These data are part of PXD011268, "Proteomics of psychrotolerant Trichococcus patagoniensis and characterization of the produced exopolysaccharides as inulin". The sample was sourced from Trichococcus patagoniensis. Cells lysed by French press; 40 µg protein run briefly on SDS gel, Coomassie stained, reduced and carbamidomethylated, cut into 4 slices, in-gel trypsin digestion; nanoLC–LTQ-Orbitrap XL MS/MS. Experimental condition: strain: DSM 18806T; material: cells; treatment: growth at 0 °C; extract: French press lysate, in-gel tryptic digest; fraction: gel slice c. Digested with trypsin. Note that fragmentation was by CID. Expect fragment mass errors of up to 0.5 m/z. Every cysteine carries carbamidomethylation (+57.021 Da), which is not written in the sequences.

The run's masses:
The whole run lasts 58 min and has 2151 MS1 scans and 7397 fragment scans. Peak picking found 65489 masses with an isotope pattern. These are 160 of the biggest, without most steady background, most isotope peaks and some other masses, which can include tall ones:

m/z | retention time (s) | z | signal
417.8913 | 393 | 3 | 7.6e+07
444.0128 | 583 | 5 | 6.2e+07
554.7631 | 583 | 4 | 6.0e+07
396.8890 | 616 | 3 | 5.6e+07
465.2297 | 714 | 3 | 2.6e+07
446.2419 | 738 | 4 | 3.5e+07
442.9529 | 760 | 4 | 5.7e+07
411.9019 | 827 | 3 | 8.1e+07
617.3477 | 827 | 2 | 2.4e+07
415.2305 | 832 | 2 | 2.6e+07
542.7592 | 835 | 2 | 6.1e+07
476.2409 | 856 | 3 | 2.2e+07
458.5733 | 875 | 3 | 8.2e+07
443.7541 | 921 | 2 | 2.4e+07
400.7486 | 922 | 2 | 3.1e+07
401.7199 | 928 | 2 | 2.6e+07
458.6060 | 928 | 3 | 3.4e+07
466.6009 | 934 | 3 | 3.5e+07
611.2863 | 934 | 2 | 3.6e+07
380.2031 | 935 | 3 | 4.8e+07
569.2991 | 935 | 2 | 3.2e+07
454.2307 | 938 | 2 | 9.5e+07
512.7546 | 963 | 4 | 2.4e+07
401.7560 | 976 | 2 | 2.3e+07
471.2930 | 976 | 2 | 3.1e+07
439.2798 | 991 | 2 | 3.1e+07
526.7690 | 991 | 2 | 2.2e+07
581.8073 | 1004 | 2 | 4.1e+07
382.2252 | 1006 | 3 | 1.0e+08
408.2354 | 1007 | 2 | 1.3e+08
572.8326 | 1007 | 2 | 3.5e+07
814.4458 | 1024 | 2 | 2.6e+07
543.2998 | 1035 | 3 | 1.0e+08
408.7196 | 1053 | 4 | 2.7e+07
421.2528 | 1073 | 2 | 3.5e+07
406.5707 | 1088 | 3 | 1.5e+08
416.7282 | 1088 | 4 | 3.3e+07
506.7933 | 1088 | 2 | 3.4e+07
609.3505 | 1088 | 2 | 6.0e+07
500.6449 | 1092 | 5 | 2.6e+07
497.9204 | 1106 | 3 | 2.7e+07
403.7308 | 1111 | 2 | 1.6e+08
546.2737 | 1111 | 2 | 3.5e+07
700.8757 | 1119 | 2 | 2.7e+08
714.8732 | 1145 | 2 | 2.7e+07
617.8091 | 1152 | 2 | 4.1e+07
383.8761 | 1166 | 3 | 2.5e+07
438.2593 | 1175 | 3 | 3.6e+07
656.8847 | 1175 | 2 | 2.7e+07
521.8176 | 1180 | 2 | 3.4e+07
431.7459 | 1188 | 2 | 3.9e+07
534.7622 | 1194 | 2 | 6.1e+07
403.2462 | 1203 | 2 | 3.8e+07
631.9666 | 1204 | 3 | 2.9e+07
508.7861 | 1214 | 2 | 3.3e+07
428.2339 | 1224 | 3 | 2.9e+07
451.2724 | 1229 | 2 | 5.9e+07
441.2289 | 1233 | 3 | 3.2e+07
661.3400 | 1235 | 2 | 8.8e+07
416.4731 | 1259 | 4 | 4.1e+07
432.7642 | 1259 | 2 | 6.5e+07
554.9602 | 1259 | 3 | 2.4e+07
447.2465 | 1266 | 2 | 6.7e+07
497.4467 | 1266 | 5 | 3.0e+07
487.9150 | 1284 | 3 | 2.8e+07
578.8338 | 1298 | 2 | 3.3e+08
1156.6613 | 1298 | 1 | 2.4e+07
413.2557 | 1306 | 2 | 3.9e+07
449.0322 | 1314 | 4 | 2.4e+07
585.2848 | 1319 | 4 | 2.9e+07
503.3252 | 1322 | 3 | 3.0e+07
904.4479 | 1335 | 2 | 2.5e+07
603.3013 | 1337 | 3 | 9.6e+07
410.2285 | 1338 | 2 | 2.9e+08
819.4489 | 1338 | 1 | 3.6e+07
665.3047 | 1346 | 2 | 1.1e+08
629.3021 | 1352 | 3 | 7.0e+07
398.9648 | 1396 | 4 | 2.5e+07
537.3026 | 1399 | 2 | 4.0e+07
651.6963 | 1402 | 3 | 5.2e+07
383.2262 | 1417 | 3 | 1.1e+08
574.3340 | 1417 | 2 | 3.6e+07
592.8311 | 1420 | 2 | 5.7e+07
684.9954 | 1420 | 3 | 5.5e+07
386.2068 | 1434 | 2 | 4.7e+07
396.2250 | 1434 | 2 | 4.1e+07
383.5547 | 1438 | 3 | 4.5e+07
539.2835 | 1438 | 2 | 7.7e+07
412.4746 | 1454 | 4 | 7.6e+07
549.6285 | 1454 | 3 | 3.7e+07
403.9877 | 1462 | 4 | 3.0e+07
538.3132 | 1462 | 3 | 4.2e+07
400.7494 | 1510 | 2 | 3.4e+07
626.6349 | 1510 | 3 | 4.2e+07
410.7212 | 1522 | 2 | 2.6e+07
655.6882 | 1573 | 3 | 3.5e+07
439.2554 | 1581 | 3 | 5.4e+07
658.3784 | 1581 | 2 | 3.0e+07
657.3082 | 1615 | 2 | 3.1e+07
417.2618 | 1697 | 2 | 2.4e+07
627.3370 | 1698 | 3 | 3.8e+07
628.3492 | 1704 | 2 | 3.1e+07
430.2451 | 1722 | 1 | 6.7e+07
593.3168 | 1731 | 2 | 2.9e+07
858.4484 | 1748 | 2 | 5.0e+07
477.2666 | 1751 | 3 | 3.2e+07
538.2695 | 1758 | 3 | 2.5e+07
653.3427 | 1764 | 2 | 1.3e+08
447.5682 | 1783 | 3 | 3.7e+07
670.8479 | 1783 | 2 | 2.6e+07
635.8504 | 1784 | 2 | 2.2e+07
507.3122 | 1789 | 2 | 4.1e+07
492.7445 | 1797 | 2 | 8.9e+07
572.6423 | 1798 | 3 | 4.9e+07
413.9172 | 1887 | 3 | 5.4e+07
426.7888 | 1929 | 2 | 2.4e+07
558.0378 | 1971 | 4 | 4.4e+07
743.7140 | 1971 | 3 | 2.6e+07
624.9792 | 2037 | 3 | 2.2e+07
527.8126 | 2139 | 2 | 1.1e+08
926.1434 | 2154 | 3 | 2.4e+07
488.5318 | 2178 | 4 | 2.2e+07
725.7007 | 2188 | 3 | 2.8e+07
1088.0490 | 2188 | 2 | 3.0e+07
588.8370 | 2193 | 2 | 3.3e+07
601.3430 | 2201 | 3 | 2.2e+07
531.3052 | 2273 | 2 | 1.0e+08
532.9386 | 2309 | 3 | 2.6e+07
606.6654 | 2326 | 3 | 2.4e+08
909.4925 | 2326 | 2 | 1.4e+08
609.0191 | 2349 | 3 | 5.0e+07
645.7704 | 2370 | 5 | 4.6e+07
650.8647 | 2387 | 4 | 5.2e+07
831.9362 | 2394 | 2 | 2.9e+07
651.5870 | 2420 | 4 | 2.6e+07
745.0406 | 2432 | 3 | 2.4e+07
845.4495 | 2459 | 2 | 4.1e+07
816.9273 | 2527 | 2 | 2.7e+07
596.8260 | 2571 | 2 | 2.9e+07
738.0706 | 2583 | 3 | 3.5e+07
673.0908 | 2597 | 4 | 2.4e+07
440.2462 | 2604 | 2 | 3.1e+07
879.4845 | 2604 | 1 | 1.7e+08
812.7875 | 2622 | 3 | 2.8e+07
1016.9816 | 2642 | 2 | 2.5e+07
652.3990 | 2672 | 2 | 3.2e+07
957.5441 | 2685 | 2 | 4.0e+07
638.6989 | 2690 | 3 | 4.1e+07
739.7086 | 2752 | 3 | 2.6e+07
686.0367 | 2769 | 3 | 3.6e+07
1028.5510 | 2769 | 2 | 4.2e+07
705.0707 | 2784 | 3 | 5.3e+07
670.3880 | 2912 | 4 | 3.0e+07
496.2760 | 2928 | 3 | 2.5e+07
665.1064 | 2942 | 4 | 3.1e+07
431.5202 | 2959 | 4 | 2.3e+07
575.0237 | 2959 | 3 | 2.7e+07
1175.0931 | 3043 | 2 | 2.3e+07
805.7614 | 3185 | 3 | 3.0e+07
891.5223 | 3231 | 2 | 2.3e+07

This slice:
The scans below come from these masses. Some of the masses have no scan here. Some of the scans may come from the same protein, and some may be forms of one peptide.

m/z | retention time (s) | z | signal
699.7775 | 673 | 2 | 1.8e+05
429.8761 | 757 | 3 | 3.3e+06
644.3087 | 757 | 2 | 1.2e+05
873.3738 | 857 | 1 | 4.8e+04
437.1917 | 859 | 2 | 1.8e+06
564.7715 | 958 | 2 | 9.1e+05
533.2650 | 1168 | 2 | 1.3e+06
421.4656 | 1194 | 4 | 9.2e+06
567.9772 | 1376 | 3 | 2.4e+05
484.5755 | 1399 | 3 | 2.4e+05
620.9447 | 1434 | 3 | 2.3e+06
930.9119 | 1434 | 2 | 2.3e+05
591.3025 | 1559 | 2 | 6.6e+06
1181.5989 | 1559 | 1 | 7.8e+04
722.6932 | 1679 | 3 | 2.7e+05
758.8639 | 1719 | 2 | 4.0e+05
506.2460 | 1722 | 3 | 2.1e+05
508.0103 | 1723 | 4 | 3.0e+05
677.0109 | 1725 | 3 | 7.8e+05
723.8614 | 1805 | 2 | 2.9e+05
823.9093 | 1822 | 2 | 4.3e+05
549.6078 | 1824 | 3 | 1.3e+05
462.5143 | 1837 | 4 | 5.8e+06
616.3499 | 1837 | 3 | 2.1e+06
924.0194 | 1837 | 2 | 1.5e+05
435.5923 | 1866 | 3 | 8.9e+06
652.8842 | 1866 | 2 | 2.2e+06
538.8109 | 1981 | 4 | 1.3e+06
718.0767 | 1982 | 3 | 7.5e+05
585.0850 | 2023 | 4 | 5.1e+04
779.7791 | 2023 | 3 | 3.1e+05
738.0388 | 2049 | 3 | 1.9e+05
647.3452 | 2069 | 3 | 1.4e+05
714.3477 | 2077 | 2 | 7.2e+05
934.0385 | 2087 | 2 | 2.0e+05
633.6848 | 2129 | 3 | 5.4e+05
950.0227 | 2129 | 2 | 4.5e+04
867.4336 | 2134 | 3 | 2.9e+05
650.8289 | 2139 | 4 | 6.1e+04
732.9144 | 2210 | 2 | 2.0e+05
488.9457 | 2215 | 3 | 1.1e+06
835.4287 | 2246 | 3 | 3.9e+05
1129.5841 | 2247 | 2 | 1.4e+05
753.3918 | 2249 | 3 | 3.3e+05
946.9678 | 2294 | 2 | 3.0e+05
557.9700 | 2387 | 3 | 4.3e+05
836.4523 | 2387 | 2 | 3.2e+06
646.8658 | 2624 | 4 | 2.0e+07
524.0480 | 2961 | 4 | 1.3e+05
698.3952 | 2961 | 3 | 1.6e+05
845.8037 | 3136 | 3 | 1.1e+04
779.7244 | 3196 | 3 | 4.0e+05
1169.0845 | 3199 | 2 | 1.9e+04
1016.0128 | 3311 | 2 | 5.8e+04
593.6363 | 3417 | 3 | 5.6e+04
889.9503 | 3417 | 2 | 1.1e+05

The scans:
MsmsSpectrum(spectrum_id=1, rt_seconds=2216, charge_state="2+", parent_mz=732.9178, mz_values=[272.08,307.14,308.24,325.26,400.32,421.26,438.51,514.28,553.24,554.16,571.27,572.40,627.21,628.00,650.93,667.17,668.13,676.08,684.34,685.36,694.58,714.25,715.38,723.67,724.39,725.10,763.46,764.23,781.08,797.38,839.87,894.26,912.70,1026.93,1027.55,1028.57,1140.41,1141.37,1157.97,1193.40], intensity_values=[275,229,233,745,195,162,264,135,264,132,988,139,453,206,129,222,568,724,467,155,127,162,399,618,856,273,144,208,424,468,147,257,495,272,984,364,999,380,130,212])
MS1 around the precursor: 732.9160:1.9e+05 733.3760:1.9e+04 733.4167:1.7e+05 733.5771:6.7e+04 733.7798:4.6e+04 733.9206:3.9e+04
Proposed sequence: NPLIDDIIGNKPR, almost certain
Matched peaks: y2 (272.08); y3 (400.32); y4 (514.28); y5 (571.27); y6 (684.34); y7 (797.38); y8 (912.70); y9 (1027.55); y10 (1140.41); y11(2+) (627.21); y12(2+) (676.08); b3 (325.26); b5 (553.24); b6 (668.13); b8 (894.26); b11 (1193.40); b3-H2O (307.14); b3-NH3 (308.24); b4-NH3 (421.26); b7-H2O (763.46); b7-NH3 (764.23); precursor-H2O(2+) (723.67); y5 M+1 (572.40); y6 M+1 (685.36); y9 M+1 (1028.57); y10 M+1 (1141.37)

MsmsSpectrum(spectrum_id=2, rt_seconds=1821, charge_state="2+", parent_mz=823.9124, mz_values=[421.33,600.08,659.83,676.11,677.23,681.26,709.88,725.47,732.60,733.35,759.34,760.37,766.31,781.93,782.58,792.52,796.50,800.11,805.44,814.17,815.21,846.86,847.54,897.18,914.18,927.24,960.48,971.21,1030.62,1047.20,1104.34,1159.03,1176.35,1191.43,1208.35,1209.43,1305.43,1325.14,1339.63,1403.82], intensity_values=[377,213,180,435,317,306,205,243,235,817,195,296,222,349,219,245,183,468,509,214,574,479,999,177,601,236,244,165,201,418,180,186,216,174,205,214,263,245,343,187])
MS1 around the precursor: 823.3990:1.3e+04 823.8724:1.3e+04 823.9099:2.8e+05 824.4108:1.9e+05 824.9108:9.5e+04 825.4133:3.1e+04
Proposed sequence: DLIEESINGPSAVM(ox)R, almost certain
Matched peaks: y3 (421.33); y6 (676.11); y7 (733.35); y8 (847.54); y9 (960.48); y10 (1047.20); y11 (1176.35); y12 (1305.43); y13(2+) (709.88); y14(2+) (766.31); b5 (600.08); b7 (800.11); b8 (914.18); b9 (971.21); b8-NH3 (897.18); b12-H2O (1208.35); b12-NH3 (1209.43); precursor-H2O(2+) (815.21)

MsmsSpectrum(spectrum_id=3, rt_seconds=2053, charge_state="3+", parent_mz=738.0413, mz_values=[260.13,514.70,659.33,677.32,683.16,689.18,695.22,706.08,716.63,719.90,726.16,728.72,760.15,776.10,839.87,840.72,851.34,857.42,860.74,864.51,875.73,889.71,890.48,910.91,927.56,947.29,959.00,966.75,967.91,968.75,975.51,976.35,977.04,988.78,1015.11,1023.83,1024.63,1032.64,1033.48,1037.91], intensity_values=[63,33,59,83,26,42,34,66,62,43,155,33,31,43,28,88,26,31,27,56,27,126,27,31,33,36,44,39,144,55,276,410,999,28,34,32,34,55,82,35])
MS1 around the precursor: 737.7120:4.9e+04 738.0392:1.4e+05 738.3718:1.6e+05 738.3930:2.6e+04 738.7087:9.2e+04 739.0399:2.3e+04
Proposed sequence: none found

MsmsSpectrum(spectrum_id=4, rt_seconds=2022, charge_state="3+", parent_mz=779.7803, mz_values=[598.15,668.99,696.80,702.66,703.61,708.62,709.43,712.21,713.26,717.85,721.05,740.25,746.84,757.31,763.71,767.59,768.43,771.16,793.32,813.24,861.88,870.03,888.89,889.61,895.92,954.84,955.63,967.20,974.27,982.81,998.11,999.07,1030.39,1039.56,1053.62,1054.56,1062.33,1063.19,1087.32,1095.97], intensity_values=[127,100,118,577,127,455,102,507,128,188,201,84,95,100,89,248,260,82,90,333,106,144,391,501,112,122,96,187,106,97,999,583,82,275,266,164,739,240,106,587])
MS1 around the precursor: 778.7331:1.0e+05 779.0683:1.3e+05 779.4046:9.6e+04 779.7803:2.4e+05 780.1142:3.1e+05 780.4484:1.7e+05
Proposed sequence: LLNAGADKVSLNSSALANPQLIK, highly likely
Matched peaks: y5 (598.15); y6 (712.21); b15(2+) (721.05); b17(2+) (813.24); b20(2+) (982.81); b21(2+) (1039.56); b22(2+) (1095.97); y6 M+1 (713.26)

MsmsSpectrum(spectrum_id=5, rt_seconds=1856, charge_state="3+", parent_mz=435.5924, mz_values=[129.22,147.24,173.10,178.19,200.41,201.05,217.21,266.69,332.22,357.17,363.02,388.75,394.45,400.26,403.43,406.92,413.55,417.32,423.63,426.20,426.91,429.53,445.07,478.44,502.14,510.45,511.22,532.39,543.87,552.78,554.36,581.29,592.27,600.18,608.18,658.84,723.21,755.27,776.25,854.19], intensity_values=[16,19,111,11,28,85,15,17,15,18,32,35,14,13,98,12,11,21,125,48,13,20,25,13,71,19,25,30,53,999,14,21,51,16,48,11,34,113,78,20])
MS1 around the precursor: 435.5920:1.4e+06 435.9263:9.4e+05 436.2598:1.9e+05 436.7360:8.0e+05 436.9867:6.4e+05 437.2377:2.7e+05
Proposed sequence: SLTNIPFVTGKK, almost certain
Matched peaks: y5 (532.39); y7(2+) (388.75); y9(2+) (502.14); y10(2+) (552.78); b2 (201.05); y10-H2O(2+) (543.87); b5-H2O (511.22); b7-H2O (755.27); a2 (173.10)

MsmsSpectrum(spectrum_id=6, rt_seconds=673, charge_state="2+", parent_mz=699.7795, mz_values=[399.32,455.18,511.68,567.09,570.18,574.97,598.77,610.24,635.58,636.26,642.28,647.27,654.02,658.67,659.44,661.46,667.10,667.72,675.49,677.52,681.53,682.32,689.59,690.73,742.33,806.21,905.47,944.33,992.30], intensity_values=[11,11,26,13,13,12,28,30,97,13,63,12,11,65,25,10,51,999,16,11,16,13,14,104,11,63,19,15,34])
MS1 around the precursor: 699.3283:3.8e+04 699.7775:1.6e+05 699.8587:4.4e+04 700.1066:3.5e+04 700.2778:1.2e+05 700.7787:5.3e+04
Proposed sequence: DSGM(ox)SVMEM(ox)SHR, about even; or DSGM(ox)SVM(ox)EMSHR, about even
The peaks do not settle the modification site.
Matched peaks, taking the likeliest candidate: y6 (806.21); y8 (992.30); y10(2+) (598.77); y11(2+) (642.28); precursor-H2O(2+) (690.73)

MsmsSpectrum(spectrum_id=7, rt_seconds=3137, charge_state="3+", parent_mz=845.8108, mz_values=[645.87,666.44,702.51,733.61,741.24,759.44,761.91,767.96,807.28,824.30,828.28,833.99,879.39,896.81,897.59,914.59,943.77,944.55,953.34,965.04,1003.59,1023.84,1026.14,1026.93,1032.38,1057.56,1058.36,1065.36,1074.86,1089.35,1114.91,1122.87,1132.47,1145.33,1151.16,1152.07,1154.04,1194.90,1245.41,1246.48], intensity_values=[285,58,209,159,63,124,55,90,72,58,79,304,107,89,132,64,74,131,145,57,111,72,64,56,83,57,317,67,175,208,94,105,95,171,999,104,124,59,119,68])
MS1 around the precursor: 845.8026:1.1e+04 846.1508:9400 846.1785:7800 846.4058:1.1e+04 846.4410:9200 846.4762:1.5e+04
Proposed sequence: FSGEDLEQLLIPIGKYSIGSLKK, almost certain
Matched peaks: y12(2+) (645.87); y13(2+) (702.51); y14(2+) (759.44); y16(2+) (879.39); y17(2+) (944.55); y19(2+) (1058.36); y20(2+) (1122.87); y21(2+) (1151.16); y21(3+) (767.96); b10 (1132.47); b11 (1245.41); b20(2+) (1074.86); b11 M+1 (1246.48)

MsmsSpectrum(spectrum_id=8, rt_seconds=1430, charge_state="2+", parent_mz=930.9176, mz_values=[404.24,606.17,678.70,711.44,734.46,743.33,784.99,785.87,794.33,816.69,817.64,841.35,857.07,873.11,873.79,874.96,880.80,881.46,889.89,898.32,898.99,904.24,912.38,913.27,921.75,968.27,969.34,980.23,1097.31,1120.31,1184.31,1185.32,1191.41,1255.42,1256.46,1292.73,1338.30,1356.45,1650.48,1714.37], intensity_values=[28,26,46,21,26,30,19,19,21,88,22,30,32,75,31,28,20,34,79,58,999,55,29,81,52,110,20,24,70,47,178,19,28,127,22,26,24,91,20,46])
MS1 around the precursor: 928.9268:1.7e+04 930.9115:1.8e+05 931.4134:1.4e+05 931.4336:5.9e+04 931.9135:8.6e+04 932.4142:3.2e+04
Proposed sequence: DLFETASESSM(ox)QDKEK, almost certain
Matched peaks: y3 (404.24); y6 (794.33); y7 (881.46); y8 (968.27); y9 (1097.31); y10 (1184.31); y11 (1255.42); y12 (1356.45); y12(2+) (678.70); y13(2+) (743.33); y14(2+) (816.69); b5 (606.17); b9 (980.23); y12-H2O (1338.30); precursor-H2O(2+) (921.75); y8 M+1 (969.34); y10 M+1 (1185.32); y11 M+1 (1256.46)

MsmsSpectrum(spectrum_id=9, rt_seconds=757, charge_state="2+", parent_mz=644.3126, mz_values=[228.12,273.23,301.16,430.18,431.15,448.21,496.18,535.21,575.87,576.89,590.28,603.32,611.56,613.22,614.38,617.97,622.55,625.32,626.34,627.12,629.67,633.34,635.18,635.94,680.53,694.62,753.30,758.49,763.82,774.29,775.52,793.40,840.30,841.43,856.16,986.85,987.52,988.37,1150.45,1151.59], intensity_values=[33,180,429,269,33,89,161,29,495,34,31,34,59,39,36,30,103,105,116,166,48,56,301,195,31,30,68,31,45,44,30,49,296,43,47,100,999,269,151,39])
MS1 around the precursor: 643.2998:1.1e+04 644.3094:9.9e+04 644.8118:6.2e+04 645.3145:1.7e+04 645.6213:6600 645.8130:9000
Proposed sequence: HYFSKEYGTR, almost certain
Matched peaks: y4 (496.18); y5 (625.32); y6 (753.30); y7 (840.30); y8 (987.52); y9 (1150.45); y9(2+) (575.87); b2 (301.16); b3 (448.21); b4 (535.21); b3-H2O (430.18); b6-H2O (774.29); a2 (273.23); precursor-H2O(2+) (635.18); b3-H2O M+1 (431.15); y7 M+1 (841.43); y8 M+1 (988.37); y9 M+1 (1151.59)

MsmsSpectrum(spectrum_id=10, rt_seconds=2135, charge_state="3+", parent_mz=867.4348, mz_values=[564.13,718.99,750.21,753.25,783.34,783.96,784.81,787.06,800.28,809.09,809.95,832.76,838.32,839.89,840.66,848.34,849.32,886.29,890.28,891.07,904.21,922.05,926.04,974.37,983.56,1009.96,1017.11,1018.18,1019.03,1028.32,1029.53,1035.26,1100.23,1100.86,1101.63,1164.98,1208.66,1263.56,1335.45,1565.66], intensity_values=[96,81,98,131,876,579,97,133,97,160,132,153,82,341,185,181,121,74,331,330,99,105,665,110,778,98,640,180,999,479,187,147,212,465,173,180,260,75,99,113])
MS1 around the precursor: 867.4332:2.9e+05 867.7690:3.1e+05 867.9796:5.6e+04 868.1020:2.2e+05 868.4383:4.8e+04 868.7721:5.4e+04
Proposed sequence: SPSEYADATIPGAVNVPVLGDEDRK, almost certain
Matched peaks: y6 (718.99); y9 (1028.32); y15 (1565.66); y15(2+) (783.34); y16(2+) (839.89); y17(2+) (890.28); y18(2+) (926.04); y19(2+) (983.56); y20(2+) (1019.03); y21(2+) (1100.86); y22(2+) (1164.98); y23(2+) (1208.66); y24(3+) (838.32); b5 (564.13); b7 (750.21); b9 (922.05); b10 (1035.26); b16(2+) (787.06); y19-H2O(2+) (974.37); y20-H2O(2+) (1009.96); b9-H2O (904.21)

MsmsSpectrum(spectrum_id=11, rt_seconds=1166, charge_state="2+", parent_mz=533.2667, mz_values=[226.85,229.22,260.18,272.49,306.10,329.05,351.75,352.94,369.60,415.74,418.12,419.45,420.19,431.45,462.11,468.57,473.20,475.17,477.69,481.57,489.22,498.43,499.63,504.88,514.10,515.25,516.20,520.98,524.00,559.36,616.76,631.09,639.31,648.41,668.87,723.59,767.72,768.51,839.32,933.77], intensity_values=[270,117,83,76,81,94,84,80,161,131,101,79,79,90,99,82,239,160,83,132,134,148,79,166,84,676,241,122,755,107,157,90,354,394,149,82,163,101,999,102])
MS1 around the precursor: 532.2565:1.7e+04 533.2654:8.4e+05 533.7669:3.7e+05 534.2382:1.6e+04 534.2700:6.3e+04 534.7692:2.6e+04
Proposed sequence: LLAEADYDR, almost certain
Matched peaks: y5 (639.31); y7 (839.32); y7(2+) (420.19); b5 (498.43); precursor-H2O(2+) (524.00)

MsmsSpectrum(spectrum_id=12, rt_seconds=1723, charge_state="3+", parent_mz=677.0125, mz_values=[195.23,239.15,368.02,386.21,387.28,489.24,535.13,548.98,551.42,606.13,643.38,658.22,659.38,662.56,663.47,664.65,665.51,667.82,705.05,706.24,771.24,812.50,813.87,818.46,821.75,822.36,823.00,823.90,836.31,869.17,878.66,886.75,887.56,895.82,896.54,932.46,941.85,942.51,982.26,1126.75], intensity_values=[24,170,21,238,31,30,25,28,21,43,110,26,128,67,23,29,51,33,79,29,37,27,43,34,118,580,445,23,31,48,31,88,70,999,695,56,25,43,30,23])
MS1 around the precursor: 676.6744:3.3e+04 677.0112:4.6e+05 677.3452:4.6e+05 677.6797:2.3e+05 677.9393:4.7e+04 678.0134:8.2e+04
Proposed sequence: THFPTATFGHNISETLQK, almost certain
Matched peaks: y4 (489.24); y7 (818.46); y8 (932.46); y15(2+) (822.36); y16(2+) (895.82); y17(3+) (643.38); b2 (239.15); b3 (386.21); b15(2+) (821.75); b15-H2O(2+) (812.50); b3 M+1 (387.28)

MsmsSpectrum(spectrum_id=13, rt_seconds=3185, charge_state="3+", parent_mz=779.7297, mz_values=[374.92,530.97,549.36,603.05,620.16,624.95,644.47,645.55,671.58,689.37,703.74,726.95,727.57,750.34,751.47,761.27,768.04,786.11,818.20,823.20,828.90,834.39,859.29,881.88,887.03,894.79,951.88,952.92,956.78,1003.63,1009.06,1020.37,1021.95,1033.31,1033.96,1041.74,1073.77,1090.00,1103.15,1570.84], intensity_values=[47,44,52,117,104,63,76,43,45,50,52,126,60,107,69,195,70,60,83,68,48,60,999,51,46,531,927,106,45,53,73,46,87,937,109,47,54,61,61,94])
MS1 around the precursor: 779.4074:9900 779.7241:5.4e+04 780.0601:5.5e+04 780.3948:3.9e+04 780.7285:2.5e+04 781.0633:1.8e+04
Proposed sequence: ASIYNAFPYEGVKELTEFMK, highly likely
Matched peaks: y13 (1570.84); y13(2+) (786.11); y14(2+) (859.29); y15(2+) (894.79); y16(2+) (951.88); y17(2+) (1033.31); y17(3+) (689.37); y18(2+) (1090.00); y18(3+) (726.95); b5 (549.36); b6 (620.16); b17(2+) (956.78); b6-NH3 (603.05); b18-NH3(2+) or b18-H2O(2+) (1021.95)

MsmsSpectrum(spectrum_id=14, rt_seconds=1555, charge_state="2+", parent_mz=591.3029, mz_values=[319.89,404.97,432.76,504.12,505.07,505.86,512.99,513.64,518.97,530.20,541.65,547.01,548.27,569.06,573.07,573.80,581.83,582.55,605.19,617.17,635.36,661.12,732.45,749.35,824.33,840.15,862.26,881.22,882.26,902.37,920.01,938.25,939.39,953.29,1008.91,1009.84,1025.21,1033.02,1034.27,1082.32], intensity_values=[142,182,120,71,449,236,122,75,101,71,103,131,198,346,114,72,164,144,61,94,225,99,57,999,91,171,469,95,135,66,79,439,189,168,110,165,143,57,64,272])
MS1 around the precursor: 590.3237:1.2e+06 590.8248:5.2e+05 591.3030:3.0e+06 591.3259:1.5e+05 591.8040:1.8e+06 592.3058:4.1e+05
Proposed sequence: VGYINSGSWAK, almost certain
Matched peaks: y5 (548.27); y6 (635.36); y7 (749.35); y8 (862.26); y9 (1025.21); y9(2+) (512.99); y10 (1082.32); y10(2+) (541.65); b3 (319.89); b5 (547.01); y9-H2O(2+) (504.12); a4 (404.97); b6-NH3 or y6-H2O (617.17)

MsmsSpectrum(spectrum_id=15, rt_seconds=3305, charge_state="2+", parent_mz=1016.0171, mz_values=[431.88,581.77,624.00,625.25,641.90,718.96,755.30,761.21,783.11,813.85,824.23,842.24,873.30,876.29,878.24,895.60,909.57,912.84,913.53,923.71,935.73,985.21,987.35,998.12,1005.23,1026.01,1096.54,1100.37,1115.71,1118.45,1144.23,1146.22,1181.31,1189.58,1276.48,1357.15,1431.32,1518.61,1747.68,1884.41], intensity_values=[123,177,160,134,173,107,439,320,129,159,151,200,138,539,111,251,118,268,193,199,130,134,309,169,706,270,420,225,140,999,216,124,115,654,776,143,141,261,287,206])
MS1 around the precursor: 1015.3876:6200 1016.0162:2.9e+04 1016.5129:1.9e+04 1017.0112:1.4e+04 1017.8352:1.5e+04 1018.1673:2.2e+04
Proposed sequence: IAVNDELSAIEDSIEDGLK, almost certain
Matched peaks: y7 (761.21); y8 (876.29); y9 (1005.23); y10 (1118.45); y11 (1189.58); y12 (1276.48); y14 (1518.61); y16 (1747.68); y17(2+) (923.71); b7 (755.30); b8 (842.24); y9-H2O (987.35); y10-H2O (1100.37); b6-NH3 (625.25); b8-H2O (824.23)

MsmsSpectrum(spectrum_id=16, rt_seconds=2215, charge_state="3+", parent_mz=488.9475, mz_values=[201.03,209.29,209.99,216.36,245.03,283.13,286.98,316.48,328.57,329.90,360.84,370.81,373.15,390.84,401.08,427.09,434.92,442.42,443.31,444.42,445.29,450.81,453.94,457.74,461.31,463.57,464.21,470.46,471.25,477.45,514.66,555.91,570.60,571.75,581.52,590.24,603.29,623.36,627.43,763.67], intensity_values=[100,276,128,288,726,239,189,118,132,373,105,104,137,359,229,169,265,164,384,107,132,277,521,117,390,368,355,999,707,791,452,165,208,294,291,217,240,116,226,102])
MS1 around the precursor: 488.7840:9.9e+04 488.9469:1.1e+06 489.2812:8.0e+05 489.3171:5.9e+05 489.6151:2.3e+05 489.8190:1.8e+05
Proposed sequence: NPLIDDIIGNKPR, highly likely
Matched peaks: y9(2+) (514.66); y11(2+) (627.43)

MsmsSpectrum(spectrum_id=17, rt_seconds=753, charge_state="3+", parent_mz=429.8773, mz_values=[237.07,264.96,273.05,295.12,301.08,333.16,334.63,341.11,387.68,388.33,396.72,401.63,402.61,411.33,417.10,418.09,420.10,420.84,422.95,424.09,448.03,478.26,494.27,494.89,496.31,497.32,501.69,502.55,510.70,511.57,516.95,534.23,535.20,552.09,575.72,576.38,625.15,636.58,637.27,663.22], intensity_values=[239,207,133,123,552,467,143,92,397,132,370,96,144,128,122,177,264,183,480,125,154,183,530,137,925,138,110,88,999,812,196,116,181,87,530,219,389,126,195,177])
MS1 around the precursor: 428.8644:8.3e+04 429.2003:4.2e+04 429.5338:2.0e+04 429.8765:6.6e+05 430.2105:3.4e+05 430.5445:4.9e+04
Same neutral mass as scan 9, in a different charge state and at about the same time. The peaks in common include scan 9's b2, b3, b4, y4, y5 and y9(2+).
Proposed sequence: HYFSKEYGTR, almost certain
Matched peaks: y3 (333.16); y4 (496.31); y5 (625.15); y7(2+) (420.84); y8(2+) (494.27); y9(2+) (575.72); b2 (301.08); b3 (448.03); b4 (535.20); b5 (663.22); b6(2+) (396.72); a2 (273.05); a3 (420.10); b7(2+) or y4-H2O (478.26); y4 M+1 (497.32)

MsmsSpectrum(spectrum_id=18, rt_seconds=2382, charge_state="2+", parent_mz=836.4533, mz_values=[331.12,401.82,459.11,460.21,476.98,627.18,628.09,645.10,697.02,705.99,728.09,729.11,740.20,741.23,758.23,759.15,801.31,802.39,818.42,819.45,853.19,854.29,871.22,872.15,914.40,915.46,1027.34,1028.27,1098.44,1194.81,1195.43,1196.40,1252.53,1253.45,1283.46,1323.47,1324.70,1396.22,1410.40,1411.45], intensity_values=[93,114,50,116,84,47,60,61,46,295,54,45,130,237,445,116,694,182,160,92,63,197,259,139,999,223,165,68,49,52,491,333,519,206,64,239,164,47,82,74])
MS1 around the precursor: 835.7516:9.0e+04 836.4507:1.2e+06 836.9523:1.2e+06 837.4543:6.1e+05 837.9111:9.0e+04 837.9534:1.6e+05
Proposed sequence: NFSAGPAILPESVLEK, almost certain
Matched peaks: y7 (801.31); y8 (914.40); y9 (1027.34); y10 (1098.44); y11 (1195.43); y12 (1252.53); y13 (1323.47); y14 (1410.40); y14(2+) (705.99); b5 (476.98); b7 (645.10); b8 (758.23); b9 (871.22); b13 (1283.46); b3-H2O (331.12); b4-H2O (401.82); b5-H2O (459.11); b5-NH3 (460.21); b7-H2O (627.18); b7-NH3 (628.09); b8-H2O (740.20); b8-NH3 (741.23); b9-H2O (853.19); b9-NH3 (854.29); b8 M+1 (759.15); y7 M+1 (802.39); b9 M+1 (872.15); y8 M+1 (915.46); y9 M+1 (1028.27); y11 M+1 (1196.40); y12 M+1 (1253.45); y14 M+1 (1411.45)

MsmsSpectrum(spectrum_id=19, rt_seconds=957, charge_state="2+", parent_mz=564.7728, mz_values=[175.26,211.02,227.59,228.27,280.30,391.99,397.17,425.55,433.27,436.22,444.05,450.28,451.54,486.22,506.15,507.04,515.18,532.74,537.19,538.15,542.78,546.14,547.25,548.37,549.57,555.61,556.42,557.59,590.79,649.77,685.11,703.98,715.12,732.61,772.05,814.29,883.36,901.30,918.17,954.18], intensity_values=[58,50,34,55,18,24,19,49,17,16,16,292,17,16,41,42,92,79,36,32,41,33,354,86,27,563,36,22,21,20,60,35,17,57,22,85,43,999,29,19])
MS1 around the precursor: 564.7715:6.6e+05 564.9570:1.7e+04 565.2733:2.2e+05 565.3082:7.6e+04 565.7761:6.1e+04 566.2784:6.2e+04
Proposed sequence: VQSEM(ox)LSYR, almost certain
Matched peaks: y1 (175.26); y5 (685.11); y6 (814.29); y7 (901.30); y8(2+) (515.18); b2 (228.27); b4 (444.05); y7-H2O (883.36); b2-NH3 (211.02); precursor-H2O(2+) (555.61)

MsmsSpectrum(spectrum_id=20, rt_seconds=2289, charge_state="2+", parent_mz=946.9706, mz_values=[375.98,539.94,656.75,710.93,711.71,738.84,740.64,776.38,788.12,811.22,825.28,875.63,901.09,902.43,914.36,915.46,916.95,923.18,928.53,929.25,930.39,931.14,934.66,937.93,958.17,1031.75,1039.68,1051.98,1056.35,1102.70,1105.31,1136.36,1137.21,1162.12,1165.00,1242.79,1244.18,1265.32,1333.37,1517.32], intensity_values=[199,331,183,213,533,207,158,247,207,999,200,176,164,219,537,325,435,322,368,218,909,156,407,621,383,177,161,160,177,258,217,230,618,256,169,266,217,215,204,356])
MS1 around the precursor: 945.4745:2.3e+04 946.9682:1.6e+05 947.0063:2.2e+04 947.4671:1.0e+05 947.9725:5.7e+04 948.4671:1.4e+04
Proposed sequence: TIEESDLFS(fo)SPVAINSR, less likely; or TIEESDLFSS(fo)PVAINSR, less likely
The peaks do not settle the modification site.
Matched peaks, taking the likeliest candidate: y3 (375.98); y9 (958.17); y10 (1105.31); y13(2+) (710.93); b7 (788.12); b10 (1137.21); b14 (1517.32); y8-H2O (825.28); y12 or b12 (1333.37); precursor-H2O(2+) (937.93)

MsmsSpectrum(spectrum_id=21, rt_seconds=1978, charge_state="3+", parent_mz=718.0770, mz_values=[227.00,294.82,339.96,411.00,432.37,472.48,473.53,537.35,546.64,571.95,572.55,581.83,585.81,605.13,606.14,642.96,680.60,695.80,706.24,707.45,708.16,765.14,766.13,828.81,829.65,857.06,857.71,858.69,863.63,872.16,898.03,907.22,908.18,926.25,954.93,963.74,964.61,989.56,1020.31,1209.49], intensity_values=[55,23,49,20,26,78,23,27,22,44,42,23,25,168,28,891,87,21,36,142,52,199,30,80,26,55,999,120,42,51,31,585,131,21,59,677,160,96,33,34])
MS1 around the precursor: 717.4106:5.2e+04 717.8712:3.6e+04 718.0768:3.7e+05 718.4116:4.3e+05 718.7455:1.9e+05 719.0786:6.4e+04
Proposed sequence: LILVGKDNQIDEQILRER, almost certain
Matched peaks: y11(2+) (707.45); y12(2+) (765.14); y13(2+) (828.81); y14(2+) (857.71); y14(3+) (571.95); y15(2+) (907.22); y16(2+) (963.74); y16(3+) (642.96); y17(3+) (680.60); b2 (227.00); b3 (339.96); b11 (1209.49); b17(2+) (989.56); y15-H2O(2+) (898.03); b11(2+) or y15(3+) (605.13)

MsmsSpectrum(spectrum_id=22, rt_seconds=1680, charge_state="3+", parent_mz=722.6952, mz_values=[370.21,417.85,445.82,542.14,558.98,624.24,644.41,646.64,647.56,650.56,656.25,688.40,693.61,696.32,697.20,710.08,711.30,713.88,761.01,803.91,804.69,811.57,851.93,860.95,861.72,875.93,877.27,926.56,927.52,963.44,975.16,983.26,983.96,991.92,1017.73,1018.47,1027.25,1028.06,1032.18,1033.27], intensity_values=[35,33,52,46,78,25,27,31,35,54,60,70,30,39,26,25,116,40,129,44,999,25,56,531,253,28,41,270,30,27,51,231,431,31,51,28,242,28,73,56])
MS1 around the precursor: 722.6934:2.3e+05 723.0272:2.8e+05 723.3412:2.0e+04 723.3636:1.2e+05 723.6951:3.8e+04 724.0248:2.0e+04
Proposed sequence: LSNMISETTNEVDTQKLDK, highly likely
Matched peaks: y12(2+) (696.32); y13(2+) (761.01); y14(2+) (804.69); y15(2+) (860.95); y16(2+) (926.56); y17(2+) (983.96); y18(2+) (1027.25)

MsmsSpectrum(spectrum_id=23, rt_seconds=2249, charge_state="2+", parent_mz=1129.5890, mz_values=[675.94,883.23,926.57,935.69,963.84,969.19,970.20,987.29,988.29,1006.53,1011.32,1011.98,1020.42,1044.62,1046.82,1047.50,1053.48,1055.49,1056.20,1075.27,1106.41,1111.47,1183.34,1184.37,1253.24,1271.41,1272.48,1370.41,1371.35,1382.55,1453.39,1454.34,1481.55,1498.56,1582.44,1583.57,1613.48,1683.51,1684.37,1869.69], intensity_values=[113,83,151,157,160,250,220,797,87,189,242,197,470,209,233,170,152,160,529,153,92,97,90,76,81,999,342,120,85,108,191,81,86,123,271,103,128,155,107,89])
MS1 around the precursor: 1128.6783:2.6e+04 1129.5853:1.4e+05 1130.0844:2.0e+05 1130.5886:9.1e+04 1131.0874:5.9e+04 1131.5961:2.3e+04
Proposed sequence: LGPYTLDQVPVKAAETGEGLAE, almost certain
Matched peaks: y7 (675.94); y11 (1075.27); y13 (1271.41); y14 (1370.41); y15 (1498.56); y16 (1613.48); y20(2+) (1044.62); b9 (987.29); b11 (1183.34); b13 (1382.55); b14 (1453.39); b15 (1582.44); b16 (1683.51); b18 (1869.69); b19(2+) (963.84); b20(2+) (1020.42); y15-NH3 (1481.55); b9-H2O (969.19); b21(2+) or a10 (1056.20); b9 M+1 (988.29); b11 M+1 (1184.37); y13 M+1 (1272.48); y14 M+1 (1371.35); b14 M+1 (1454.34); b15 M+1 (1583.57); b16 M+1 (1684.37)

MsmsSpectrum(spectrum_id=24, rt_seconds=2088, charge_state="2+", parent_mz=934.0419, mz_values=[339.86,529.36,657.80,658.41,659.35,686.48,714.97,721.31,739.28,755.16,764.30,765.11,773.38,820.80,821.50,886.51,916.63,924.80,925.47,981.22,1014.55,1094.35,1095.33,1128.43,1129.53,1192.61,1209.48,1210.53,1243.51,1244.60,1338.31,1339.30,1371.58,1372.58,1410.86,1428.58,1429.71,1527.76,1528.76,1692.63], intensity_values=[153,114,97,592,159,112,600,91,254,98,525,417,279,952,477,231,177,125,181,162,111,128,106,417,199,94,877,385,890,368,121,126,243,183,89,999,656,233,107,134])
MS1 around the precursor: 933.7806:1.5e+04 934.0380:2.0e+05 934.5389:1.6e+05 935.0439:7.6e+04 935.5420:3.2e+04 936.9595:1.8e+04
Relative to scan 21, the neutral mass is about 285.14 Da lighter. Shared peaks include that scan's b3 and b11. Shifted by that mass, divided by the ion's charge: scan 21's y13(2+) to 686.48 (y11(2+) here), y14(2+) to 714.97 (y12(2+) here), y15(2+) to 764.30 (y13(2+) here), y16(2+) to 820.80 (y14(2+) here).
Proposed sequence: LILVGKDNQIDEQILR, almost certain
Matched peaks: y4 (529.36); y5 (658.41); y6 (773.38); y7 (886.51); y8 (1014.55); y9 (1128.43); y10 (1243.51); y11 (1371.58); y11(2+) (686.48); y12 (1428.58); y12(2+) (714.97); y13 (1527.76); y13(2+) (764.30); y14(2+) (820.80); b3 (339.86); b7 (739.28); b9 (981.22); b10 (1094.35); b11 (1209.48); b15 (1692.63); b7-H2O (721.31); b11-NH3 (1192.61); y6-H2O or y13-H2O(2+) (755.16); precursor-H2O(2+) (924.80); y5 M+1 (659.35); b10 M+1 (1095.33); y9 M+1 (1129.53); b11 M+1 (1210.53); y10 M+1 (1244.60); y11 M+1 (1372.58); y12 M+1 (1429.71); y13 M+1 (1528.76)

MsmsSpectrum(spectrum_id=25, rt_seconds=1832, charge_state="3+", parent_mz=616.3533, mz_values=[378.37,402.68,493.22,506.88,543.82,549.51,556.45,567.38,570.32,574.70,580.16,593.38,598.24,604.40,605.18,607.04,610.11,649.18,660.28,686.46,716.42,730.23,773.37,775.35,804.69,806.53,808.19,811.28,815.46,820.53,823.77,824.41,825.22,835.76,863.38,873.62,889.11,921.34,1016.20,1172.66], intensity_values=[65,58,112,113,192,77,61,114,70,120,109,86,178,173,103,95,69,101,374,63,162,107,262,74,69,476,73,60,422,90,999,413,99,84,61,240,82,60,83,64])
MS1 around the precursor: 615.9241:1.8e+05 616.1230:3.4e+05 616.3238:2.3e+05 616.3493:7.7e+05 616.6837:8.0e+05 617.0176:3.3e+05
Proposed sequence: SLTNIPFVTGKKDLDAK, highly likely
Matched peaks: y12(2+) (660.28); y13(2+) (716.42); y15(2+) (823.77); b11(2+) (580.16); b15(2+) (815.46); b10-H2O(2+) (506.88); b15-H2O(2+) (806.53); b7 or y14(2+) (773.37)

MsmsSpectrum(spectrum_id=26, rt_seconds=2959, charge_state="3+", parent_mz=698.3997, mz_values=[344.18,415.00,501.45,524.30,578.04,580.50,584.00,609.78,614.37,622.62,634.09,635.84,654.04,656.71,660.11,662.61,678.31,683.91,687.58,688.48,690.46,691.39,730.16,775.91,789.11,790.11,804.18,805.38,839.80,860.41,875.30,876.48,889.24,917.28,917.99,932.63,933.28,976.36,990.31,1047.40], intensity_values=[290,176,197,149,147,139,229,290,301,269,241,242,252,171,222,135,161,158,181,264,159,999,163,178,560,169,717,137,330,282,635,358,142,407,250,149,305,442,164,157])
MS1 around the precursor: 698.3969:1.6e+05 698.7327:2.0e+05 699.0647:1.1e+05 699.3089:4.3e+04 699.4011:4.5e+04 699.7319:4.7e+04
Proposed sequence: DLDAKFVKEATALGFLNLK, almost certain
Matched peaks: y5 (634.09); y6 (691.39); y7 (804.18); y8 (875.30); y9 (976.36); y10 (1047.40); y10(2+) (524.30); y14(2+) (775.91); y15(2+) (839.80); y16(3+) (584.00); y17(2+) (933.28); y18(3+) (660.11); b4 (415.00); b7 (789.11); b11(2+) (609.78); b14(2+) (730.16); b16(2+) (860.41); b8 or b17(2+) (917.28); b7 M+1 (790.11); y7 M+1 (805.38); y8 M+1 (876.48)

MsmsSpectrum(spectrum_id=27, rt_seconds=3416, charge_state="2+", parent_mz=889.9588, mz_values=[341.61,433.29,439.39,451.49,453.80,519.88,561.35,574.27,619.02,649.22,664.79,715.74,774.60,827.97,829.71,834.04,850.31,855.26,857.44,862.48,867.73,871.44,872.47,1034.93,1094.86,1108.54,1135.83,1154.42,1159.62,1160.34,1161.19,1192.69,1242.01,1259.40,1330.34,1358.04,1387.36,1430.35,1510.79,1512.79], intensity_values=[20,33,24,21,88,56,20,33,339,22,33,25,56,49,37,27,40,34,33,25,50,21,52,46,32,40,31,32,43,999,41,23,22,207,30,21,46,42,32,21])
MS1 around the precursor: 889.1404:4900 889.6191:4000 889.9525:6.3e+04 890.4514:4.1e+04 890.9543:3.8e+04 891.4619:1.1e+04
Proposed sequence: DFEGAVPDLLMELTTK, highly likely
Matched peaks: y10 (1160.34); y11 (1259.40); y12 (1330.34); y13 (1387.36); b5 (519.88); b6 (619.02); b13 (1430.35); y10 M+1 (1161.19)

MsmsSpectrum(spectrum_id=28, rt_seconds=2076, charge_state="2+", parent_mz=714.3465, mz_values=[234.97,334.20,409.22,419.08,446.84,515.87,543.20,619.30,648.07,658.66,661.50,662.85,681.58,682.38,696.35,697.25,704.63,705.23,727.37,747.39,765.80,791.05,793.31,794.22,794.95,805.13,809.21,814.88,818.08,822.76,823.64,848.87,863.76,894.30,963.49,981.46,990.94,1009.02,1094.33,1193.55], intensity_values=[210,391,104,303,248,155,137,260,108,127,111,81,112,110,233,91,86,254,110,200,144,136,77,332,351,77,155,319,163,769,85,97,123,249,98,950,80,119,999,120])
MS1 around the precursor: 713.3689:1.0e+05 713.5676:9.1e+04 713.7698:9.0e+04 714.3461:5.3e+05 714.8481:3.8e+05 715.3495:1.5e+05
Proposed sequence: M(ox)SVISFQSLEDR, almost certain
Matched peaks: y3 (419.08); y5 (619.30); y6 (747.39); y7 (894.30); y8 (981.46); y9 (1094.33); y10 (1193.55); b2 (234.97); b3 (334.20); b7 (809.21); precursor-H2O(2+) (705.23)

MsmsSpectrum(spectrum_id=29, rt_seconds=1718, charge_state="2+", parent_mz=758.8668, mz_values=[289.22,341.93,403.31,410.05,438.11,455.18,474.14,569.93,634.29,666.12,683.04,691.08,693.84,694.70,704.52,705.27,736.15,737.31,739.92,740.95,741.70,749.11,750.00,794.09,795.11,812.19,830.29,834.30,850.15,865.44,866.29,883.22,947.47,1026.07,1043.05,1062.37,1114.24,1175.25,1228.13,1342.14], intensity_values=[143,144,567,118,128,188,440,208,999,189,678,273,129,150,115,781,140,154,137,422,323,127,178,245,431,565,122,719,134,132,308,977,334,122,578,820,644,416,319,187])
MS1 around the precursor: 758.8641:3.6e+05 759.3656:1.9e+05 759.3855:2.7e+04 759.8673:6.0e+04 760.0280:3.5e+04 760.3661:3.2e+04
Proposed sequence: GANVLDLEACANNR, almost certain
Matched peaks: y2 (289.22); y5 (634.29); y6 (705.27); y7 (834.30); y8 (947.47); y9 (1062.37); y10 (1175.25); y12(2+) (694.70); b4 (341.93); b5 (455.18); b6 (569.93); b7 (683.04); b8 (812.19); b9 (883.22); b10 (1043.05); b11 (1114.24); b12 (1228.13); b5-NH3 (438.11); b7-NH3 (666.12); b8-H2O (794.09); y4 or y8(2+) (474.14)

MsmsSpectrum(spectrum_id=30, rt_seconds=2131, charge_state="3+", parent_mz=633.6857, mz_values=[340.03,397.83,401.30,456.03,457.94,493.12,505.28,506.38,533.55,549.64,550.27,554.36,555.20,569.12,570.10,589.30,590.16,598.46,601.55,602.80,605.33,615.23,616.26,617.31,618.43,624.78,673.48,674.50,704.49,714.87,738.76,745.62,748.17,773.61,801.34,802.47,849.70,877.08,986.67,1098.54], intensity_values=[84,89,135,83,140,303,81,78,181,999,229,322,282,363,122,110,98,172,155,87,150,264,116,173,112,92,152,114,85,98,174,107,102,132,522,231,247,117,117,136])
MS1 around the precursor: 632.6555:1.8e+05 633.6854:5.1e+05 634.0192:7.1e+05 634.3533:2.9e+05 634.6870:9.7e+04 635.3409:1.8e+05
Proposed sequence: ARNFSAGPAILPESVLEK, highly likely
Matched peaks: y8(2+) (457.94); b10(2+) (493.12); b17(2+) (877.08); b8(2+) or y7(2+) (401.30); y10(2+) or b11(2+) (549.64); b12-H2O(2+) or y11-H2O(2+) (589.30); y11(2+) or b12(2+) (598.46); y6 or b7 (704.49); y7 or b8 (801.34); y10 or b11 (1098.54)

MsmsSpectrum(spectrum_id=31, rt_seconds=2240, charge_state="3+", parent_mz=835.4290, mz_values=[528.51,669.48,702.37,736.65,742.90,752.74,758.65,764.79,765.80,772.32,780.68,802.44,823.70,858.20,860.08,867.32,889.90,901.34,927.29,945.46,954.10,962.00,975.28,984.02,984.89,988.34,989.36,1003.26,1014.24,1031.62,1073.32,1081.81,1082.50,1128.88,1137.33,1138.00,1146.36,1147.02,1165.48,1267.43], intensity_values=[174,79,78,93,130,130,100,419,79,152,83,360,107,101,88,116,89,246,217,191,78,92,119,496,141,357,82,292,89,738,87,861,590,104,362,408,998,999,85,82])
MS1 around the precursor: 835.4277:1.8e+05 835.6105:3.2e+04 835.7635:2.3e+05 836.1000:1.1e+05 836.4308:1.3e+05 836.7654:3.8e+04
Proposed sequence: LVETGDGNDEHPILIEGVQEAIR, almost certain
Matched peaks: y7 (772.32); y9 (1014.24); y12(2+) (669.48); y15(2+) (860.08); y18(2+) (1003.26); y19(2+) (1031.62); y20(2+) (1081.81); y21(2+) (1147.02); y21(3+) (764.79); b16(2+) (867.32); b22(2+) (1165.48); y14(2+) or b15(2+) (802.44); y8 or b9 (901.34); y17(2+) or b18(2+) (945.46)

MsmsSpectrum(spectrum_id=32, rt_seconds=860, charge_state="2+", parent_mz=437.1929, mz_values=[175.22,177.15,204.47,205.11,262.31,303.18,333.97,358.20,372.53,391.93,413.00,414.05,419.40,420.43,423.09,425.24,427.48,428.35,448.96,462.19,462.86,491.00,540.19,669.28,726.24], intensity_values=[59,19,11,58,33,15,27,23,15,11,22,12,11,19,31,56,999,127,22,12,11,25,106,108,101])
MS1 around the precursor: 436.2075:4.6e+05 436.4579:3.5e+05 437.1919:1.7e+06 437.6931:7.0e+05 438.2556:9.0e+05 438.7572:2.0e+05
Proposed sequence: FGEDYSR, almost certain
Matched peaks: y1 (175.22); y2 (262.31); y3 (425.24); y4 (540.19); y5 (669.28); y6 (726.24); b2 (205.11); b3 (333.97); b4 (448.96)

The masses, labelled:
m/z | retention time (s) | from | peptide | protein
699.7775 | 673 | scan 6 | DSGM(ox)SVMEM(ox)SHR (site uncertain) | serC
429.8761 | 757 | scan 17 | HYFSKEYGTR | V/A-type H+-transporting ATPase subunit C (A0A2T5IRG5)
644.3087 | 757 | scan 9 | HYFSKEYGTR | V/A-type H+-transporting ATPase subunit C (A0A2T5IRG5)
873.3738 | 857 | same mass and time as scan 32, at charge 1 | FGEDYSR | Ribosome biogenesis GTPase A (A0A2T5IKU9)
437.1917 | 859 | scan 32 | FGEDYSR | Ribosome biogenesis GTPase A (A0A2T5IKU9)
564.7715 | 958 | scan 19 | VQSEM(ox)LSYR | serC
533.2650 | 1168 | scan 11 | LLAEADYDR | V/A-type H+-transporting ATPase subunit C (A0A2T5IRG5)
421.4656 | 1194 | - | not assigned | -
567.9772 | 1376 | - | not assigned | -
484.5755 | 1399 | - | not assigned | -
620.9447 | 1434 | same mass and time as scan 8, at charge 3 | DLFETASESSM(ox)QDKEK | Oligopeptide transport system permease protein (A0A2T5IKX8)
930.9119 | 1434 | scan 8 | DLFETASESSM(ox)QDKEK | Oligopeptide transport system permease protein (A0A2T5IKX8)
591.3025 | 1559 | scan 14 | VGYINSGSWAK | serC
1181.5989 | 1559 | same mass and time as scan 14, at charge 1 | VGYINSGSWAK | serC
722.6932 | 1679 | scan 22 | LSNMISETTNEVDTQKLDK | V/A-type H+-transporting ATPase subunit C (A0A2T5IRG5)
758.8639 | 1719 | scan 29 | GANVLDLEACANNR | tRNA 2-selenouridine synthase (A0A2T5IBA4)
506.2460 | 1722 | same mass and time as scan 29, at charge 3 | GANVLDLEACANNR | tRNA 2-selenouridine synthase (A0A2T5IBA4)
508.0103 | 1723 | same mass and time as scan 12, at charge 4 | THFPTATFGHNISETLQK | Xaa-Pro aminopeptidase (A0A2T5IKK4)
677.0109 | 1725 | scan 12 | THFPTATFGHNISETLQK | Xaa-Pro aminopeptidase (A0A2T5IKK4)
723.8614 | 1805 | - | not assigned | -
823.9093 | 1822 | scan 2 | DLIEESINGPSAVM(ox)R | V/A-type H+-transporting ATPase subunit C (A0A2T5IRG5)
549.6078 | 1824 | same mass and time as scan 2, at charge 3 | DLIEESINGPSAVM(ox)R | V/A-type H+-transporting ATPase subunit C (A0A2T5IRG5)
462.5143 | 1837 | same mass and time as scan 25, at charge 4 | SLTNIPFVTGKKDLDAK | serC
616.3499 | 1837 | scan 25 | SLTNIPFVTGKKDLDAK | serC
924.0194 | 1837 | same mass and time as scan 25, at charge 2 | SLTNIPFVTGKKDLDAK | serC
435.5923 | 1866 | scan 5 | SLTNIPFVTGKK | serC
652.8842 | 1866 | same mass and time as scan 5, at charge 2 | SLTNIPFVTGKK | serC
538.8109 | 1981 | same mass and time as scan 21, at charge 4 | LILVGKDNQIDEQILRER | V/A-type H+-transporting ATPase subunit C (A0A2T5IRG5)
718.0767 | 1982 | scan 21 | LILVGKDNQIDEQILRER | V/A-type H+-transporting ATPase subunit C (A0A2T5IRG5)
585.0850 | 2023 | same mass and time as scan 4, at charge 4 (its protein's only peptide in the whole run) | LLNAGADKVSLNSSALANPQLIK | hisF (rests on one peptide)
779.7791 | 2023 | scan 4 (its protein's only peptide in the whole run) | LLNAGADKVSLNSSALANPQLIK | hisF (rests on one peptide)
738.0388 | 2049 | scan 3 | not assigned | -
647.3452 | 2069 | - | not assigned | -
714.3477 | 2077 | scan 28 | M(ox)SVISFQSLEDR | rsmH
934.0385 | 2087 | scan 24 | LILVGKDNQIDEQILR | V/A-type H+-transporting ATPase subunit C (A0A2T5IRG5)
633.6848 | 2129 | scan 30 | ARNFSAGPAILPESVLEK | serC
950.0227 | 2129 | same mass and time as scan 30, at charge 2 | ARNFSAGPAILPESVLEK | serC
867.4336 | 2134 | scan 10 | SPSEYADATIPGAVNVPVLGDEDRK | tRNA 2-selenouridine synthase (A0A2T5IBA4)
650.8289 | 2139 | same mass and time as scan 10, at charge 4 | SPSEYADATIPGAVNVPVLGDEDRK | tRNA 2-selenouridine synthase (A0A2T5IBA4)
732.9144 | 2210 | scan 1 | NPLIDDIIGNKPR | Ribosome biogenesis GTPase A (A0A2T5IKU9)
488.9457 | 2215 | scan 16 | NPLIDDIIGNKPR | Ribosome biogenesis GTPase A (A0A2T5IKU9)
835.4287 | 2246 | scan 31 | LVETGDGNDEHPILIEGVQEAIR | V/A-type H+-transporting ATPase subunit C (A0A2T5IRG5)
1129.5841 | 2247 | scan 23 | LGPYTLDQVPVKAAETGEGLAE | Ribosome biogenesis GTPase A (A0A2T5IKU9)
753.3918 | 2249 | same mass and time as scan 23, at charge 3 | LGPYTLDQVPVKAAETGEGLAE | Ribosome biogenesis GTPase A (A0A2T5IKU9)
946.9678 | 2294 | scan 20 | TIEESDLFS(fo)SPVAINSR (only a guess) | serC, if the peptide is right
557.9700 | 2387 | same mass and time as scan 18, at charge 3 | NFSAGPAILPESVLEK | serC
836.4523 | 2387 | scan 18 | NFSAGPAILPESVLEK | serC
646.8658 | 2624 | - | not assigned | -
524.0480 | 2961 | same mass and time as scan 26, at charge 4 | DLDAKFVKEATALGFLNLK | serC
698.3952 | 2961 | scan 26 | DLDAKFVKEATALGFLNLK | serC
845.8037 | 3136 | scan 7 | FSGEDLEQLLIPIGKYSIGSLKK | V/A-type H+-transporting ATPase subunit C (A0A2T5IRG5)
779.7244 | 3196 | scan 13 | ASIYNAFPYEGVKELTEFMK | serC
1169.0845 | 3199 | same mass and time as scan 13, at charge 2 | ASIYNAFPYEGVKELTEFMK | serC
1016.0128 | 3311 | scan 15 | IAVNDELSAIEDSIEDGLK | rsmH
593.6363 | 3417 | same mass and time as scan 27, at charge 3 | DFEGAVPDLLMELTTK | Ribosome biogenesis GTPase A (A0A2T5IKU9)
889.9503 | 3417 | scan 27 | DFEGAVPDLLMELTTK | Ribosome biogenesis GTPase A (A0A2T5IKU9)

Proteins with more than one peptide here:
- Scans 1, 16, 23, 27 and 32: 4 peptides of Ribosome biogenesis GTPase A (C8U37_10814, A0A2T5IKU9). These scans cover residues 41-53, 233-248, 251-257 and 271-292 of its 292 residues.
- Scans 2, 7, 9, 11, 17, 21, 22, 24 and 31: 8 peptides of V/A-type H+-transporting ATPase subunit C (C8U37_101252, A0A2T5IRG5). These scans cover residues 20-28, 105-150, 228-242, 244-272 and 311-328 of its 335 residues.
- Scans 5, 6, 13, 14, 18, 19, 25, 26 and 30: 9 peptides of Phosphoserine aminotransferase (serC, A0A2T5IN74). These scans cover residues 4-42, 93-103, 292-322 and 332-351 of its 361 residues. Scan 20 may belong here too.
- Scans 10 and 29: 2 peptides of tRNA 2-selenouridine synthase (C8U37_1248, A0A2T5IBA4). These scans cover residues 30-54 and 171-184 of its 350 residues.
- Scans 15 and 28: 2 peptides of Ribosomal RNA small subunit methyltransferase H (rsmH, A0A2T5IR35). These scans cover residues 215-233 and 241-252 of its 316 residues.